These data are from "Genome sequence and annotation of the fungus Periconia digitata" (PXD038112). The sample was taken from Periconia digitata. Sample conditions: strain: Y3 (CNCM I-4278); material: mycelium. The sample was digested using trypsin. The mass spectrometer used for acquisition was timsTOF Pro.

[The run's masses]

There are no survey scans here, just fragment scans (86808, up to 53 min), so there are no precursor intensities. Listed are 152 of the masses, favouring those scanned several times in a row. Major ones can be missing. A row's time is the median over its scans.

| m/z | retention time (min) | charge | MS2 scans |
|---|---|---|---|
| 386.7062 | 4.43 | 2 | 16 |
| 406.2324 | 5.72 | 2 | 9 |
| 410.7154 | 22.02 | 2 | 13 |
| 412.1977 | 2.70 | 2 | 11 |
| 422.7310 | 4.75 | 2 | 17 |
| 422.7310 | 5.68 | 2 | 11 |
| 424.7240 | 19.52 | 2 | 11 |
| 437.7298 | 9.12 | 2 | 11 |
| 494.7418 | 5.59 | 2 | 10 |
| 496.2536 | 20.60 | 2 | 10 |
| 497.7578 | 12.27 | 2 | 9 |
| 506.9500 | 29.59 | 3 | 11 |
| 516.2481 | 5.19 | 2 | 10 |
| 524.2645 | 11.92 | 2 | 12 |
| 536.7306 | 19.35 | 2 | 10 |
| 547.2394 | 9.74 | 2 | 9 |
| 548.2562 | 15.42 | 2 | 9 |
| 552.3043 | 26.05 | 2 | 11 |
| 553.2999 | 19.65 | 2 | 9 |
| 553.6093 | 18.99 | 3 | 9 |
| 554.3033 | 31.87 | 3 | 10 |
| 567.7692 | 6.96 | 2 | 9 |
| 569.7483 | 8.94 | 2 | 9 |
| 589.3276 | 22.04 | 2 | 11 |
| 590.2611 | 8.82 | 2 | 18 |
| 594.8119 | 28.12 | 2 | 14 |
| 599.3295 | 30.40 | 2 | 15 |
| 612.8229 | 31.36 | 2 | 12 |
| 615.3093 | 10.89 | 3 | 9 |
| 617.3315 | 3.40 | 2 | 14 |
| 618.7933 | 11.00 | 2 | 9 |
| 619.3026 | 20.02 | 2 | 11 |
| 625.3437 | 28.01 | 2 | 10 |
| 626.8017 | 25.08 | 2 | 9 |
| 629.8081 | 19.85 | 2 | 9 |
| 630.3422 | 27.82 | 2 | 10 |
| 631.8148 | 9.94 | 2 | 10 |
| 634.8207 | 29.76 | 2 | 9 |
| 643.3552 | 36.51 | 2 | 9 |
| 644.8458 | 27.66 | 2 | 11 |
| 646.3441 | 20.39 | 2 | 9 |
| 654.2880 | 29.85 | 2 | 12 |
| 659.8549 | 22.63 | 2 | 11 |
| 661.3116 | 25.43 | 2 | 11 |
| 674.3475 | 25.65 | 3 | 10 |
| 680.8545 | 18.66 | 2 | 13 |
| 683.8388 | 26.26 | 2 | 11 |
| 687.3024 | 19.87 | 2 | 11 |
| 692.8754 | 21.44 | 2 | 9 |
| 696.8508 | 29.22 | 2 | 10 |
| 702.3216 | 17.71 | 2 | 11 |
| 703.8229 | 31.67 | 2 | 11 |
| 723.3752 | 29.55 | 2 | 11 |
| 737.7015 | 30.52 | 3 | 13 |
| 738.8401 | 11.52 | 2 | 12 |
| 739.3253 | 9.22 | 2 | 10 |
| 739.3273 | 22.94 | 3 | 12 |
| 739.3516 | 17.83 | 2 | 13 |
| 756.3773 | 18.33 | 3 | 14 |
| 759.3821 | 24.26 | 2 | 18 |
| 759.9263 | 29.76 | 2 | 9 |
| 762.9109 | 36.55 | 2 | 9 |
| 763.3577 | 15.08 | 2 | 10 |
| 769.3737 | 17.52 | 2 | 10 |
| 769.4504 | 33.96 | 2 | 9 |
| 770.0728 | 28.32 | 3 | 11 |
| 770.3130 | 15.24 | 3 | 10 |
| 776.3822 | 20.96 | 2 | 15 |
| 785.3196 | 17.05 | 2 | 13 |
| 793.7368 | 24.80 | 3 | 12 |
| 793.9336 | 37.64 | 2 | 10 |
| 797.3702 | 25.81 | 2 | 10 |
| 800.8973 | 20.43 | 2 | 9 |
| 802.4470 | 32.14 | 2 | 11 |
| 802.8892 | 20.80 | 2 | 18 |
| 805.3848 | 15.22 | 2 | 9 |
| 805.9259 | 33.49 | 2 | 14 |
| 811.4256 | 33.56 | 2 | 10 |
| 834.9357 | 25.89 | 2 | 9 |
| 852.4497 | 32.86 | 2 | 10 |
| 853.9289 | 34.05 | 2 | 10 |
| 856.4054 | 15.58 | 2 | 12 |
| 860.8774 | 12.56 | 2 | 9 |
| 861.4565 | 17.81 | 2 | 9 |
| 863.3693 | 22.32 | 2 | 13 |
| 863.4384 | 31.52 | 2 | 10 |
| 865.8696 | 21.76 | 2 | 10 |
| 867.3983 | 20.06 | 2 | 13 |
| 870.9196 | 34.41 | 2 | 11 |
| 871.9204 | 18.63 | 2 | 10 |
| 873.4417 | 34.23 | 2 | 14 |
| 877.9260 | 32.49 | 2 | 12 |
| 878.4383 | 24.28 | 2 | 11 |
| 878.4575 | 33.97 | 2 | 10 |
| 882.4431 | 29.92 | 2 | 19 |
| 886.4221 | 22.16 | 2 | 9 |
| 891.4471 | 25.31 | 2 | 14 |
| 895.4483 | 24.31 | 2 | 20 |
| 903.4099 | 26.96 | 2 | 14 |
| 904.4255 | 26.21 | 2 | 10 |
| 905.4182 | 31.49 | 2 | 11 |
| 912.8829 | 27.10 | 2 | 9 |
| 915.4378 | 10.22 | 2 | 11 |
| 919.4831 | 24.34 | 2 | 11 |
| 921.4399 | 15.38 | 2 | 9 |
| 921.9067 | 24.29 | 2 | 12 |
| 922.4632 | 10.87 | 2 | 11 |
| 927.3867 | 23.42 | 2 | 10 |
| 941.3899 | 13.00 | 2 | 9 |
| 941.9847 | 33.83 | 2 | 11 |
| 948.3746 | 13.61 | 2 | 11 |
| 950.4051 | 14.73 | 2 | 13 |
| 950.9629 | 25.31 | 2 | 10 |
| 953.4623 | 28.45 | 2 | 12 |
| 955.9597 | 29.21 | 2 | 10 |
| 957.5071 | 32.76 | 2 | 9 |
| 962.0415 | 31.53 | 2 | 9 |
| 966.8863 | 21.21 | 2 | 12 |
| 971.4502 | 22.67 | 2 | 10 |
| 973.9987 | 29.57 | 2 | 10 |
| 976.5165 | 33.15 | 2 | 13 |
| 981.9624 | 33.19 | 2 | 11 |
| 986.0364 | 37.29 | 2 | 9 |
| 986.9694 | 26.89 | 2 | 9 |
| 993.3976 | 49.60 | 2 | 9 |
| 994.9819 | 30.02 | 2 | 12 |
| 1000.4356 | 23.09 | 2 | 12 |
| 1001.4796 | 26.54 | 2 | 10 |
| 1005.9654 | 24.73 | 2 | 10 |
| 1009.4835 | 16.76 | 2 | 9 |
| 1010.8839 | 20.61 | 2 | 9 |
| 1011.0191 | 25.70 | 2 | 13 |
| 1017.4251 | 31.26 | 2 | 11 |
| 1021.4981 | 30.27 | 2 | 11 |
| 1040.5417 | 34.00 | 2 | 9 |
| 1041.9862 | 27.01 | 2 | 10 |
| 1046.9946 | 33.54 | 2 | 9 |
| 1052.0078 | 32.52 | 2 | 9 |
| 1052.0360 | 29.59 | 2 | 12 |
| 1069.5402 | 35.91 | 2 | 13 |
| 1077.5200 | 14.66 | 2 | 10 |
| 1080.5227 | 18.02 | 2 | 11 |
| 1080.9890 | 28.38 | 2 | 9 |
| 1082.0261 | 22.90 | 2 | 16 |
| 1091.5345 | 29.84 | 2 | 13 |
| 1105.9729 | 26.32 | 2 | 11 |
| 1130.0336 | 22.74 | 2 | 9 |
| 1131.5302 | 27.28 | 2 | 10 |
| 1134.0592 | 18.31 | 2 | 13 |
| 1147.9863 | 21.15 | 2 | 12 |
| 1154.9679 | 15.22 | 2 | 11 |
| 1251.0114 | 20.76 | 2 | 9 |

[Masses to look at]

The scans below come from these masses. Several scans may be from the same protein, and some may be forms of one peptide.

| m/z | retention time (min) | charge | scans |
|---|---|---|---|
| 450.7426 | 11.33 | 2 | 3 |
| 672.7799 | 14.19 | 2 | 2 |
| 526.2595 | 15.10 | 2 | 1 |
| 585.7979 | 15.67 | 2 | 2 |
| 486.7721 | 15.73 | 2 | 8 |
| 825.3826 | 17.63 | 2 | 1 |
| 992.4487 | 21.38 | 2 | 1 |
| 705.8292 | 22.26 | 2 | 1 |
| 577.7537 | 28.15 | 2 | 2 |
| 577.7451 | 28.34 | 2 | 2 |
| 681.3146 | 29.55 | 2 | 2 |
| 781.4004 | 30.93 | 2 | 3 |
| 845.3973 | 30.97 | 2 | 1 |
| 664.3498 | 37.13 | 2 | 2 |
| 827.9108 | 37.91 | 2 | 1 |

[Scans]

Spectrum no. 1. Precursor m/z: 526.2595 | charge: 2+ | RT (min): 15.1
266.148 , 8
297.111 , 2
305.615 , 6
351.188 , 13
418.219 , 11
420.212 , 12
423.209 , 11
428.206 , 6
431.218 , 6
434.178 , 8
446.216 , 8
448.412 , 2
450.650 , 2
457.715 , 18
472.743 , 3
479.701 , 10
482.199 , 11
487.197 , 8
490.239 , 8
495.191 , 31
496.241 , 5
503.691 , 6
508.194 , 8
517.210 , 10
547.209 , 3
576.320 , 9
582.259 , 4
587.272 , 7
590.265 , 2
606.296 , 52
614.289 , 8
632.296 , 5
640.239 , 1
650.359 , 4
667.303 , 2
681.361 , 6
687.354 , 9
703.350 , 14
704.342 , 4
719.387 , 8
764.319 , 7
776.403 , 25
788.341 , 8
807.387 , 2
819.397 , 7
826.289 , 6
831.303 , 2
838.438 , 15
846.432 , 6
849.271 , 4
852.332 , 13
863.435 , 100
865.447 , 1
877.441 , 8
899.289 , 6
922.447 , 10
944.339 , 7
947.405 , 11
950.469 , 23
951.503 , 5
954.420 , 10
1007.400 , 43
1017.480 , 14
Assignment: TSSGLWSSAR
Confidence in the match: 99%
Marked peaks: 351.188 is y6-H2O++, 420.212 is y4, 423.209 is y8-H2O++, 428.206 is b5-H2O, 446.216 is b5, 606.296 is y5, 614.289 is b6-H2O, 632.296 is b6, 719.387 is y6, 776.403 is y7, 863.435 is y8, 950.469 is y9

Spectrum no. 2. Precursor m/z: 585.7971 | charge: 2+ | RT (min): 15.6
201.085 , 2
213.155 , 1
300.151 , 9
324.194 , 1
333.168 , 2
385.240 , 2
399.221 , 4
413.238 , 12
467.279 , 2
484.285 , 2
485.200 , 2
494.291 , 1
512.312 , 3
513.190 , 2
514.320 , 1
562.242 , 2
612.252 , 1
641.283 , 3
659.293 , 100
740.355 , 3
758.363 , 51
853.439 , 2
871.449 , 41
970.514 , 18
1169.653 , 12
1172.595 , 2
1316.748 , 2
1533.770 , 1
Assignment: AEVLVPNDGEK
Confidence in the match: 99%
Marked peaks: 201.085 is b2, 300.151 is b3, 333.168 is y3, 385.240 is a4, 413.238 is b4, 494.291 is b5-H2O, 512.312 is b5, 513.190 is int. PNDGE, 562.242 is y5, 641.283 is y6-H2O, 659.293 is y6, 740.355 is y7-H2O, 758.363 is y7, 853.439 is y8-H2O, 871.449 is y8, 970.514 is y9

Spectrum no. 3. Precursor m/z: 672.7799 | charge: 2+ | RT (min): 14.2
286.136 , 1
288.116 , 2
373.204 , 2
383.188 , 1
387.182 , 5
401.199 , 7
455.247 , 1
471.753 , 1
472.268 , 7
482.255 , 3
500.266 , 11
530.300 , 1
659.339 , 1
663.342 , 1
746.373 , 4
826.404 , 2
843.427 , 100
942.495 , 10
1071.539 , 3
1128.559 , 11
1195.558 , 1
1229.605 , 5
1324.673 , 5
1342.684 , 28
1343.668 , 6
Assignment: WHDEGMDAEVR
Confidence in the match: 60%
Other possibilities: another sequence or form, 40%
Marked peaks: no ion series assigned

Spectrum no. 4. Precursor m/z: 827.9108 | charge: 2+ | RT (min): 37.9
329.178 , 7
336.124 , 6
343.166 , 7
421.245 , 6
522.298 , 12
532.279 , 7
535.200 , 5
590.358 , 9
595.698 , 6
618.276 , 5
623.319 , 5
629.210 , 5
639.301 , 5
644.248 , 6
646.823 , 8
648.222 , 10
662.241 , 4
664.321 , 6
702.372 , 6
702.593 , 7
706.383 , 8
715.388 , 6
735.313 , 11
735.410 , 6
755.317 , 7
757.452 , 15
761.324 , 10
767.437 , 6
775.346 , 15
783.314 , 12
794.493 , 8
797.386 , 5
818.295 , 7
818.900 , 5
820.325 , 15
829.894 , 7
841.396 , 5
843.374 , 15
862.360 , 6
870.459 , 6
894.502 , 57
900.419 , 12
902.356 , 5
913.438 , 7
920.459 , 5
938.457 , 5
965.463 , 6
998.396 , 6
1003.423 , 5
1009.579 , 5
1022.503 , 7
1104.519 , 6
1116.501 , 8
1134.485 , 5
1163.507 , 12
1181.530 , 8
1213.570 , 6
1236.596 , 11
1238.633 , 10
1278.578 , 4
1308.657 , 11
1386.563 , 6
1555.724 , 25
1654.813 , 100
Assignment: VSC[Carbamidomethyl]ADDITSALSFIR
Confidence in the match: 90%
Marked peaks: 522.298 is y4, 648.222 is b6, 761.324 is b7, 818.900 is prec-H2O++, 862.360 is b8, 894.502 is y8, 1308.657 is y12, 1555.724 is y14

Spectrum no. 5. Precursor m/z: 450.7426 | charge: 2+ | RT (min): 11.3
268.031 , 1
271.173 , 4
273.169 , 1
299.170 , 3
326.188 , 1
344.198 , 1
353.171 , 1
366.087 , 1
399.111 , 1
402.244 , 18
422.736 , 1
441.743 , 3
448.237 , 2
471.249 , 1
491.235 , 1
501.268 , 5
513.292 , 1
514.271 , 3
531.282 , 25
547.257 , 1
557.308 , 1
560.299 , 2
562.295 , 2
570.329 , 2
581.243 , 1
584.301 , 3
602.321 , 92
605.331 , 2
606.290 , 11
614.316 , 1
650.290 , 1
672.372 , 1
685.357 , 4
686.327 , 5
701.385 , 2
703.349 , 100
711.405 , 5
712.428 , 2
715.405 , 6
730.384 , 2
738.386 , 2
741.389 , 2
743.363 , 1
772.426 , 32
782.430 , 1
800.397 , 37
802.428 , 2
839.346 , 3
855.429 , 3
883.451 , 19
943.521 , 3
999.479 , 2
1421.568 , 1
Assignment: GAGLAEGAVR
Confidence in the match: 99%
Marked peaks: 271.173 is a4, 299.170 is b4, 402.244 is y4, 441.743 is prec-H2O++, 531.282 is y5, 602.321 is y6, 715.405 is y7, 772.426 is y8

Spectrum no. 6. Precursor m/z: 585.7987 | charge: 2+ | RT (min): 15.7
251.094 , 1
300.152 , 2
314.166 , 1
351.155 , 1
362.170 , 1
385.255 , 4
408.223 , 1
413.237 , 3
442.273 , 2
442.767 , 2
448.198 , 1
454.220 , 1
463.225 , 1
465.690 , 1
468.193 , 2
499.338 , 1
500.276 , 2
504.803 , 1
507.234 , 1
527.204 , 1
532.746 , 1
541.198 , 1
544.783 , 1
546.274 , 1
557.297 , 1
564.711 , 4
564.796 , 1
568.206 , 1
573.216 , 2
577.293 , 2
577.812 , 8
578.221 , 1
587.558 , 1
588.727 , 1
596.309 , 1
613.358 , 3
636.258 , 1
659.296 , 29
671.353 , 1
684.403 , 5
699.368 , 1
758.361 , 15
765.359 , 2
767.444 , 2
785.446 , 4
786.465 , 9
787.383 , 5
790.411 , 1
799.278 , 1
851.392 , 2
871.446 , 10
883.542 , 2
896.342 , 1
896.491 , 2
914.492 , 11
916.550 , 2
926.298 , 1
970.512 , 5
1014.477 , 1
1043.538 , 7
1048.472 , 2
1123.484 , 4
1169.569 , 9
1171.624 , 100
The same precursor as scan 2 and at about the same time. Recurring here: scan 2's b3, b4, y6, y7, y8 and y9.
Assignment: AEVLVPNDGEK
Confidence in the match: 99%
Marked peaks: 300.152 is b3, 413.237 is b4, 448.198 is y4, 577.293 is prec-NH3++, 659.296 is y6, 758.361 is y7, 871.446 is y8, 970.512 is y9

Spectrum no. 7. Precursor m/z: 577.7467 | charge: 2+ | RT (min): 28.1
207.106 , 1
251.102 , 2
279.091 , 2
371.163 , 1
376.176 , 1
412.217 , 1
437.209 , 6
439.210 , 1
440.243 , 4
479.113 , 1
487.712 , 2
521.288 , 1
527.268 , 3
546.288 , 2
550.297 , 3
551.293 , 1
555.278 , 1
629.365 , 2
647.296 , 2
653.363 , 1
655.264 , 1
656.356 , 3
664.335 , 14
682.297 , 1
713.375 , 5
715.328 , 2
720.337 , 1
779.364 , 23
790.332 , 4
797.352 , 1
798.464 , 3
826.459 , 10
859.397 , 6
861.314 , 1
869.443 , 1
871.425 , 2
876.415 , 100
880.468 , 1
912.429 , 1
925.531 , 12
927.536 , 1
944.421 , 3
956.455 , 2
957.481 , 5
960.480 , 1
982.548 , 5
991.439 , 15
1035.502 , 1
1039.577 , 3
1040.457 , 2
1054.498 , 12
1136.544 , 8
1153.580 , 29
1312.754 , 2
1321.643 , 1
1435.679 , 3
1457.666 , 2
Assignment: YDPDNLFDR
Confidence in the match: 90%
Marked peaks: 251.102 is a2, 279.091 is b2, 437.209 is y3, 487.712 is y8-NH3++, 550.297 is y4, 664.335 is y5, 779.364 is y6, 859.397 is y7-NH3, 876.415 is y7, 991.439 is y8

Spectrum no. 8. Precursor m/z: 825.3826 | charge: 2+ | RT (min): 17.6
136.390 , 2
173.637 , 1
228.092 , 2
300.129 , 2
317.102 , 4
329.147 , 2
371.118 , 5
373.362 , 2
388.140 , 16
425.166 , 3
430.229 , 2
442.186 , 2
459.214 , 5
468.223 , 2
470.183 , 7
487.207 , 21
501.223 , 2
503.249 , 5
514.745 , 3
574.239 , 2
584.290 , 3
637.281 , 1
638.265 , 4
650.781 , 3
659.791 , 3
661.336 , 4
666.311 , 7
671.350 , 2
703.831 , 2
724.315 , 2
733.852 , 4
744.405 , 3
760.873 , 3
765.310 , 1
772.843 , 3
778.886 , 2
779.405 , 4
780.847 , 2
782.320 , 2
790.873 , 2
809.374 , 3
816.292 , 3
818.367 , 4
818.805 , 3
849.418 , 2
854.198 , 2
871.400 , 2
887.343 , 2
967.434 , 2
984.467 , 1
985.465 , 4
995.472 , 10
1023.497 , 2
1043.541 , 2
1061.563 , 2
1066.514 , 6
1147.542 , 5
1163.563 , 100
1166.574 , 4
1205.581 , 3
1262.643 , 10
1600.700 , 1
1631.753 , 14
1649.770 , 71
Assignment: ANSDVPASEIYGNNAK
Confidence in the match: 90%
Marked peaks: 300.129 is int. NNA, 371.118 is b4-NH3, 388.140 is b4, 459.214 is a5, 470.183 is b5-NH3, 487.207 is b5, 503.249 is y5, 637.281 is b7-H2O, 638.265 is b7-NH3, 666.311 is y6, 724.315 is b8-H2O, 779.405 is y7, 967.434 is b10-NH3, 984.467 is b10, 995.472 is y9, 1066.514 is y10, 1147.542 is b11, 1163.563 is y11, 1262.643 is y12, 1649.770 is prec

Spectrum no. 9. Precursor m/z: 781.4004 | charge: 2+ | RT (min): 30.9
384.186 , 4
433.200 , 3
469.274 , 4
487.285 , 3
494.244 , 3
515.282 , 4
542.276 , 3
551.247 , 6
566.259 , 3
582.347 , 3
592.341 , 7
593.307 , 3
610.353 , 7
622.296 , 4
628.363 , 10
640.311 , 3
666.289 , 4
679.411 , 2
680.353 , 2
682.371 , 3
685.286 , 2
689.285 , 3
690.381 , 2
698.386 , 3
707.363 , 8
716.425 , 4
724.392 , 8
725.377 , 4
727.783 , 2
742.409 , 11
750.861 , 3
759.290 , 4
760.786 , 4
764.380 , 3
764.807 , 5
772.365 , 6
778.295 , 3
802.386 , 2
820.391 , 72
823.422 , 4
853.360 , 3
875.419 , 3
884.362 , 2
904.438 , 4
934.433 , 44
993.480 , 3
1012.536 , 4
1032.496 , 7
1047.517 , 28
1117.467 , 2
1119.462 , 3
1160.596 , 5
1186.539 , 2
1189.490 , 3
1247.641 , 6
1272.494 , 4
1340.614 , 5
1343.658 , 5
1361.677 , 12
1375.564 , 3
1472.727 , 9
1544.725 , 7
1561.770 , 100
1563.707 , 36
Assignment: TVNSLLNPTAGFDGR
Confidence in the match: 99%
Marked peaks: 384.186 is b4-H2O, 487.285 is a5, 494.244 is y4, 515.282 is b5, 551.247 is y5, 610.353 is b6-H2O, 622.296 is y6, 628.363 is b6, 724.392 is b7-H2O, 725.377 is b7-NH3, 742.409 is b7, 802.386 is y8-H2O, 820.391 is y8, 934.433 is y9, 1047.517 is y10, 1160.596 is y11, 1247.641 is y12, 1343.658 is y13-H2O, 1361.677 is y13

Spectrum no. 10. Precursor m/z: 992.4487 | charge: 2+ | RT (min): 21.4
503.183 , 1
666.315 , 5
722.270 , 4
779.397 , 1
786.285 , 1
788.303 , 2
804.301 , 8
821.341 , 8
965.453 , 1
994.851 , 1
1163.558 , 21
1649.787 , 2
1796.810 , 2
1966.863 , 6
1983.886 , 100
Against scan 8, the neutral mass is about 334.13 Da heavier. Shared peaks include that scan's y6, y7 and y11. Shifted by that mass: scan 8's b4 to 722.270 (b7 here), b5 to 821.341 (b8 here).
Assignment: GNYANSDVPASEIYGNNAK
Confidence in the match: 90%
Marked peaks: 503.183 is b5-NH3, 666.315 is y6, 722.270 is b7, 779.397 is y7, 804.301 is b8-NH3, 821.341 is b8, 1163.558 is y11, 1649.787 is y16, 1983.886 is prec

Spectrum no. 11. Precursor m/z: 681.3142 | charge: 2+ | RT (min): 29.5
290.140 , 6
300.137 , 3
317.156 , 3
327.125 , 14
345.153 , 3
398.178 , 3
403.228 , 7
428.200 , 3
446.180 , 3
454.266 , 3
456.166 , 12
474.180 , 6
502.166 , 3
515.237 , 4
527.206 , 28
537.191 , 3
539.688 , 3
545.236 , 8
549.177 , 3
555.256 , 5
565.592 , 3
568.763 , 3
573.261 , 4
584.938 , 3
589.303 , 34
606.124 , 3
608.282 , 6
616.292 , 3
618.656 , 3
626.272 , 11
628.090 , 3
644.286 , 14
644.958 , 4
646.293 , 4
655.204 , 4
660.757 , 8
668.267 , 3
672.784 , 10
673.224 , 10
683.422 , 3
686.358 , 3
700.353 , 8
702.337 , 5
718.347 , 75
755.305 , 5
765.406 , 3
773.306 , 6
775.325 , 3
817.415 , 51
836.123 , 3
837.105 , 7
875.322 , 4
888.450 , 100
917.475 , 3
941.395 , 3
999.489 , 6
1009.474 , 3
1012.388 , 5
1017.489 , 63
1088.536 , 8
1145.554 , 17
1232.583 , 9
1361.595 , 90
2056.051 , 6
Assignment: ESGAEAVEWLDR
Confidence in the match: 99%
Marked peaks: 290.140 is y2, 327.125 is b4-H2O, 403.228 is y3, 456.166 is b5-H2O, 474.180 is b5, 527.206 is b6-H2O, 589.303 is y4, 608.282 is y11-NH3++, 616.292 is a7, 626.272 is b7-H2O, 644.286 is b7, 718.347 is y5, 817.415 is y6, 888.450 is y7, 941.395 is b9-H2O, 999.489 is y8-H2O, 1017.489 is y8, 1088.536 is y9, 1145.554 is y10, 1232.583 is y11

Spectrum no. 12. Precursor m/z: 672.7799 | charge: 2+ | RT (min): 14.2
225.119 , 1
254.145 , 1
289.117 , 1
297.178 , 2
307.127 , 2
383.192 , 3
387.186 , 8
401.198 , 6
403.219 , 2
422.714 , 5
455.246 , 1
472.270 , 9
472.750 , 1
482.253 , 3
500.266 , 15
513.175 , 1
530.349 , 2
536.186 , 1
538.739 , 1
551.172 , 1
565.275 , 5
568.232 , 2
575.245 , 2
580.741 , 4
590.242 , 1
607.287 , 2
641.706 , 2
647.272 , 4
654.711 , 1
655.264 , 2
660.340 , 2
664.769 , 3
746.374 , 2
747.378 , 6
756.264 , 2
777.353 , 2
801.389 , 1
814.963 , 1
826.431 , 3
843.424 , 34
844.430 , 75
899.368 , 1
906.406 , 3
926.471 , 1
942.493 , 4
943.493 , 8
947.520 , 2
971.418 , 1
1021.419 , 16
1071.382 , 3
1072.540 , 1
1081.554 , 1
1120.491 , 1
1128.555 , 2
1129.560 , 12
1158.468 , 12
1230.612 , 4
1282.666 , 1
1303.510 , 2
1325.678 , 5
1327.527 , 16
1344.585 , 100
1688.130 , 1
Assignment: WHDEGMDAEVR
Confidence in the match: 90%
Marked peaks: 536.186 is b9++, 756.264 is b6, 777.353 is y7, 906.406 is y8, 1021.419 is y9, 1071.382 is b9, 1158.468 is y10

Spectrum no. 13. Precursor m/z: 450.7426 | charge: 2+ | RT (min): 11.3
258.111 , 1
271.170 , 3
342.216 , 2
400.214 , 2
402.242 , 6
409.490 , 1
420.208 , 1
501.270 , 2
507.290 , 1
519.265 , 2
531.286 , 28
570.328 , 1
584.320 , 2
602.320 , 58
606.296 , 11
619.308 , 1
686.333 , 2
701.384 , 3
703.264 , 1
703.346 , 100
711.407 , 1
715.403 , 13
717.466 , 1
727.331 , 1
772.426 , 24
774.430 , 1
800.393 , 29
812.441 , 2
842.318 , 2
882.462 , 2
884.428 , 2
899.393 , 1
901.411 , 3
Same precursor as scan 5 and at about the same time. Recurring here: scan 5's y4, y5, y6, y7 and y8.
Assignment: GAGLAEGAVR
Confidence in the match: 99%
Marked peaks: 402.242 is y4, 531.286 is y5, 602.320 is y6, 715.403 is y7, 772.426 is y8

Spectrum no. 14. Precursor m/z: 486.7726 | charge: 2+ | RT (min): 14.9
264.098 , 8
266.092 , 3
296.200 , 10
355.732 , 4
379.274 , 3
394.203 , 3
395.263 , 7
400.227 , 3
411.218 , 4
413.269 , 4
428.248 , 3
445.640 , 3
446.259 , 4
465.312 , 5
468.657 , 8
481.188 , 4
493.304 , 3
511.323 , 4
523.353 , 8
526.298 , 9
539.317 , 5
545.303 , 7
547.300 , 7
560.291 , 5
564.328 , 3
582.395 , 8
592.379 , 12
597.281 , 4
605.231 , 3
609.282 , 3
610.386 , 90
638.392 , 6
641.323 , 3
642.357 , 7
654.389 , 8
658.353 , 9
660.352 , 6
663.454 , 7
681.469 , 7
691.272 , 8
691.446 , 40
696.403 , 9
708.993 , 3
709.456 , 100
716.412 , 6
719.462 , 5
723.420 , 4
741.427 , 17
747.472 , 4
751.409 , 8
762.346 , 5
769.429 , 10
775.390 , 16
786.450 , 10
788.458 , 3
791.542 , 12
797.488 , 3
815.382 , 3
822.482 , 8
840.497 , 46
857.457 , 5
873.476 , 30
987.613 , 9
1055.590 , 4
Assignment: VSKPVVVMN
Confidence in the match: 99%
Marked peaks: 264.098 is y2, 395.263 is int. PVVV, 493.304 is b5-H2O, 511.323 is b5, 526.298 is int. PVVVM, 582.395 is a6, 592.379 is b6-H2O, 610.386 is b6, 641.323 is y6-NH3, 658.353 is y6, 691.446 is b7-H2O, 709.456 is b7, 769.429 is y7-NH3, 786.450 is y7, 822.482 is b8-H2O, 840.497 is b8, 873.476 is y8

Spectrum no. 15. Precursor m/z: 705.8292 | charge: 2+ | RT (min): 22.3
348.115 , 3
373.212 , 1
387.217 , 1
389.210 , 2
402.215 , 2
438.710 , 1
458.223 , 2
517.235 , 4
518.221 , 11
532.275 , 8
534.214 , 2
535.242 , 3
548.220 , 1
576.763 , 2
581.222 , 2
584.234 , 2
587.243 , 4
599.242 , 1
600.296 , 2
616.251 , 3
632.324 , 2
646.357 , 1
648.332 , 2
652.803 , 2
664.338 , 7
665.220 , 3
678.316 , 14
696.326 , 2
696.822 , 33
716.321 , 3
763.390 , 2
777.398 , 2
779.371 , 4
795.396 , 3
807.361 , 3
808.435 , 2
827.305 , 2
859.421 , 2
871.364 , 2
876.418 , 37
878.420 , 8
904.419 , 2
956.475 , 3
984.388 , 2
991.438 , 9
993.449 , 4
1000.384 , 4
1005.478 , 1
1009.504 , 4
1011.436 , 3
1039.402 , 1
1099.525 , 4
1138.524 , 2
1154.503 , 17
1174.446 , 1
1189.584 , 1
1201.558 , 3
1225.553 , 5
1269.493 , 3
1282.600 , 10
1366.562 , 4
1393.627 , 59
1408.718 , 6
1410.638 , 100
Against scan 7, this peptide measures about 256.16 Da heavier. Shared peaks include that scan's y5, y6, y7 and y8.
Assignment: QKYDPDNLFDR
Confidence in the match: 98%
Marked peaks: 402.215 is b3-H2O, 438.710 is y7++, 517.235 is b4-H2O, 518.221 is b4-NH3, 532.275 is y4-H2O, 535.242 is b4, 664.338 is y5, 696.822 is prec-H2O++, 779.371 is y6, 876.418 is y7, 991.438 is y8, 1154.503 is y9, 1282.600 is y10

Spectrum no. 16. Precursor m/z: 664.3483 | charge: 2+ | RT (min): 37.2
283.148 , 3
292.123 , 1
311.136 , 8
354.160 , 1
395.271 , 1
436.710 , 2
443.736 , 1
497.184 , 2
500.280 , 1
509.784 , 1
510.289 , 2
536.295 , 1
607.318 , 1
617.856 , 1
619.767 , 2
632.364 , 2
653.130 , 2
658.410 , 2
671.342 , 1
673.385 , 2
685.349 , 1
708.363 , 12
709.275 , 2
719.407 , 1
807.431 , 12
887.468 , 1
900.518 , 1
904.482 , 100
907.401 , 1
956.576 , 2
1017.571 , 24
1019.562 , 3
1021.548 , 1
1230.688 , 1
Assignment: none found

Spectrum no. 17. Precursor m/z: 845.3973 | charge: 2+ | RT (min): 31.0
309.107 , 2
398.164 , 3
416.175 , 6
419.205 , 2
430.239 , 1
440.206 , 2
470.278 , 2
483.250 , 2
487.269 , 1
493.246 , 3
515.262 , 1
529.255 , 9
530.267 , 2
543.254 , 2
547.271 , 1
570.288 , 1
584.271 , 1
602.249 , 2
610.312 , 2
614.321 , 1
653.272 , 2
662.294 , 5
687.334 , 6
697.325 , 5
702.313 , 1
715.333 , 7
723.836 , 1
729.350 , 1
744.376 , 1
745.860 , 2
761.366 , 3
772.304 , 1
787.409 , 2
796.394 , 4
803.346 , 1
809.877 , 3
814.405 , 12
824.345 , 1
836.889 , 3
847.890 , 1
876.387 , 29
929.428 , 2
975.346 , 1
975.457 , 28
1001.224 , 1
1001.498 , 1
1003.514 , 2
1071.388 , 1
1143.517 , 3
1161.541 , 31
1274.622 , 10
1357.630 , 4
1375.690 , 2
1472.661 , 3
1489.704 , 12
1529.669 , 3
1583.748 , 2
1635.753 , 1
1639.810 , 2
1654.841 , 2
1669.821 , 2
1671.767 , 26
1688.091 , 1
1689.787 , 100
Assignment: AEGGTLWVDVDEEAAK
Confidence in the match: 99%
Marked peaks: 398.164 is b5-H2O, 416.175 is b5, 529.255 is b6, 547.271 is y5, 662.294 is y6, 697.325 is b7-H2O, 715.333 is b7, 761.366 is y7, 796.394 is b8-H2O, 809.877 is y15++, 814.405 is b8, 836.889 is prec-NH3++, 876.387 is y8, 929.428 is b9, 975.457 is y9, 1143.517 is b11, 1161.541 is y10, 1274.622 is y11, 1375.690 is y12, 1472.661 is b14, 1489.704 is y14, 1689.787 is prec

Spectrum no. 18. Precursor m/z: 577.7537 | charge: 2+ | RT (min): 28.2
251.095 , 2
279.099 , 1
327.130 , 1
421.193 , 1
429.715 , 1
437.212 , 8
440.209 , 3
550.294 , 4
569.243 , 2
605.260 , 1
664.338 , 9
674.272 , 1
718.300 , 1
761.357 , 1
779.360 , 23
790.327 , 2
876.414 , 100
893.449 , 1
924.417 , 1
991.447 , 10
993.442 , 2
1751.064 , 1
The same precursor as scan 7 and at about the same time. Recurring here: scan 7's b2, y3, y4, y5, y6, y7 and y8.
Assignment: YDPDNLFDR
Confidence in the match: 99%
Marked peaks: 279.099 is b2, 327.130 is int. PDN, 437.212 is y3, 440.209 is int. PDNL, 550.294 is y4, 569.243 is prec-NH3++, 664.338 is y5, 718.300 is b6, 761.357 is y6-H2O, 779.360 is y6, 876.414 is y7, 991.447 is y8

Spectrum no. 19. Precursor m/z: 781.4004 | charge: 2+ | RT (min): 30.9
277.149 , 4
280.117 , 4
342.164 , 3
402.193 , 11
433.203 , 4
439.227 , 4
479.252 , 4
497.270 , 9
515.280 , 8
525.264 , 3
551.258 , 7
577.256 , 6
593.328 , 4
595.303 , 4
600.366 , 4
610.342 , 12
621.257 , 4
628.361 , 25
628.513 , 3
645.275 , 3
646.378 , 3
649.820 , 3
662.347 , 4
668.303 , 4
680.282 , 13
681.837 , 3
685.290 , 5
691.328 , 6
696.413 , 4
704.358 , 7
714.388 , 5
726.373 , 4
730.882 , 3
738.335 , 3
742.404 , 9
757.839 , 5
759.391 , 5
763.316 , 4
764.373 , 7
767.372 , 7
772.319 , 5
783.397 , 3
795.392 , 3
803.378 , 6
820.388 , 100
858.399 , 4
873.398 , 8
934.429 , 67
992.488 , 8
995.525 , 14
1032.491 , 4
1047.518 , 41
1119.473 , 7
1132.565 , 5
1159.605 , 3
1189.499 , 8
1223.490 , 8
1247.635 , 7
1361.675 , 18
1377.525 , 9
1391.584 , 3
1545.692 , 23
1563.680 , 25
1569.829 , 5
Same precursor as scan 9 and at about the same time. The peaks in common include that scan's b6, b7, y5, y8, y9, y10, y12 and y13.
Assignment: TVNSLLNPTAGFDGR
Confidence in the match: 99%
Marked peaks: 402.193 is b4, 497.270 is b5-H2O, 515.280 is b5, 551.258 is y5, 600.366 is a6, 628.361 is b6, 730.882 is y14++, 742.404 is b7, 803.378 is y8-NH3, 820.388 is y8, 934.429 is y9, 1047.518 is y10, 1247.635 is y12, 1361.675 is y13

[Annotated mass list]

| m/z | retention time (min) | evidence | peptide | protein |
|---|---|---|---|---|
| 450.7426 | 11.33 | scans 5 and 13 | GAGLAEGAVR | FAD-binding PCMH-type domain-containing protein (A0A9W4UL03) |
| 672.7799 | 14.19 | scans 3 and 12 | WHDEGMDAEVR | FAD-binding PCMH-type domain-containing protein (A0A9W4UL03) |
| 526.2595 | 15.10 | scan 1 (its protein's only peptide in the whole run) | TSSGLWSSAR | Phosphoglycerate mutase (A0A9W4XML5) (rests on one peptide) |
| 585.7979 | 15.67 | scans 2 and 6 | AEVLVPNDGEK | FAD-binding PCMH-type domain-containing protein (A0A9W4UL03) |
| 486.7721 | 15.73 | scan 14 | VSKPVVVMN | FAD-binding PCMH-type domain-containing protein (A0A9W4UL03) |
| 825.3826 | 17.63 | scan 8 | ANSDVPASEIYGNNAK | FAD-binding PCMH-type domain-containing protein (A0A9W4UL03) |
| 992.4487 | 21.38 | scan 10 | GNYANSDVPASEIYGNNAK | FAD-binding PCMH-type domain-containing protein (A0A9W4UL03) |
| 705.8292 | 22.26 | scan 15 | QKYDPDNLFDR | FAD-binding PCMH-type domain-containing protein (A0A9W4UL03) |
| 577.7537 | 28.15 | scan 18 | YDPDNLFDR | FAD-binding PCMH-type domain-containing protein (A0A9W4UL03) |
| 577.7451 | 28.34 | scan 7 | YDPDNLFDR | FAD-binding PCMH-type domain-containing protein (A0A9W4UL03) |
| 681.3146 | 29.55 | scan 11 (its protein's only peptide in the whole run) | ESGAEAVEWLDR | Uncharacterized protein (A0A9W4U806) (rests on one peptide) |
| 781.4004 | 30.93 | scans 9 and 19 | TVNSLLNPTAGFDGR | FAD-binding PCMH-type domain-containing protein (A0A9W4UL03) |
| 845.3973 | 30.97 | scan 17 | AEGGTLWVDVDEEAAK | FAD-binding PCMH-type domain-containing protein (A0A9W4UL03) |
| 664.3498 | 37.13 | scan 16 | unlabelled | - |
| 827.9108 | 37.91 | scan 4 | VSC[Carbamidomethyl]ADDITSALSFIR | FAD-binding PCMH-type domain-containing protein (A0A9W4UL03) |

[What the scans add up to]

- Scans 2, 4, 5, 6, 7, 8, 9, 10, 12, 13, 14, 15, 17, 18 and 19: 11 peptides of FAD-binding PCMH-type domain-containing protein (PDIGIT_LOCUS10063, A0A9W4UL03). These scans cover residues 17-27, 49-63, 109-124, 297-311, 385-395, 404-413, 430-448, 455-465 and 470-478 of its 478 residues. Scan 3 may belong here too.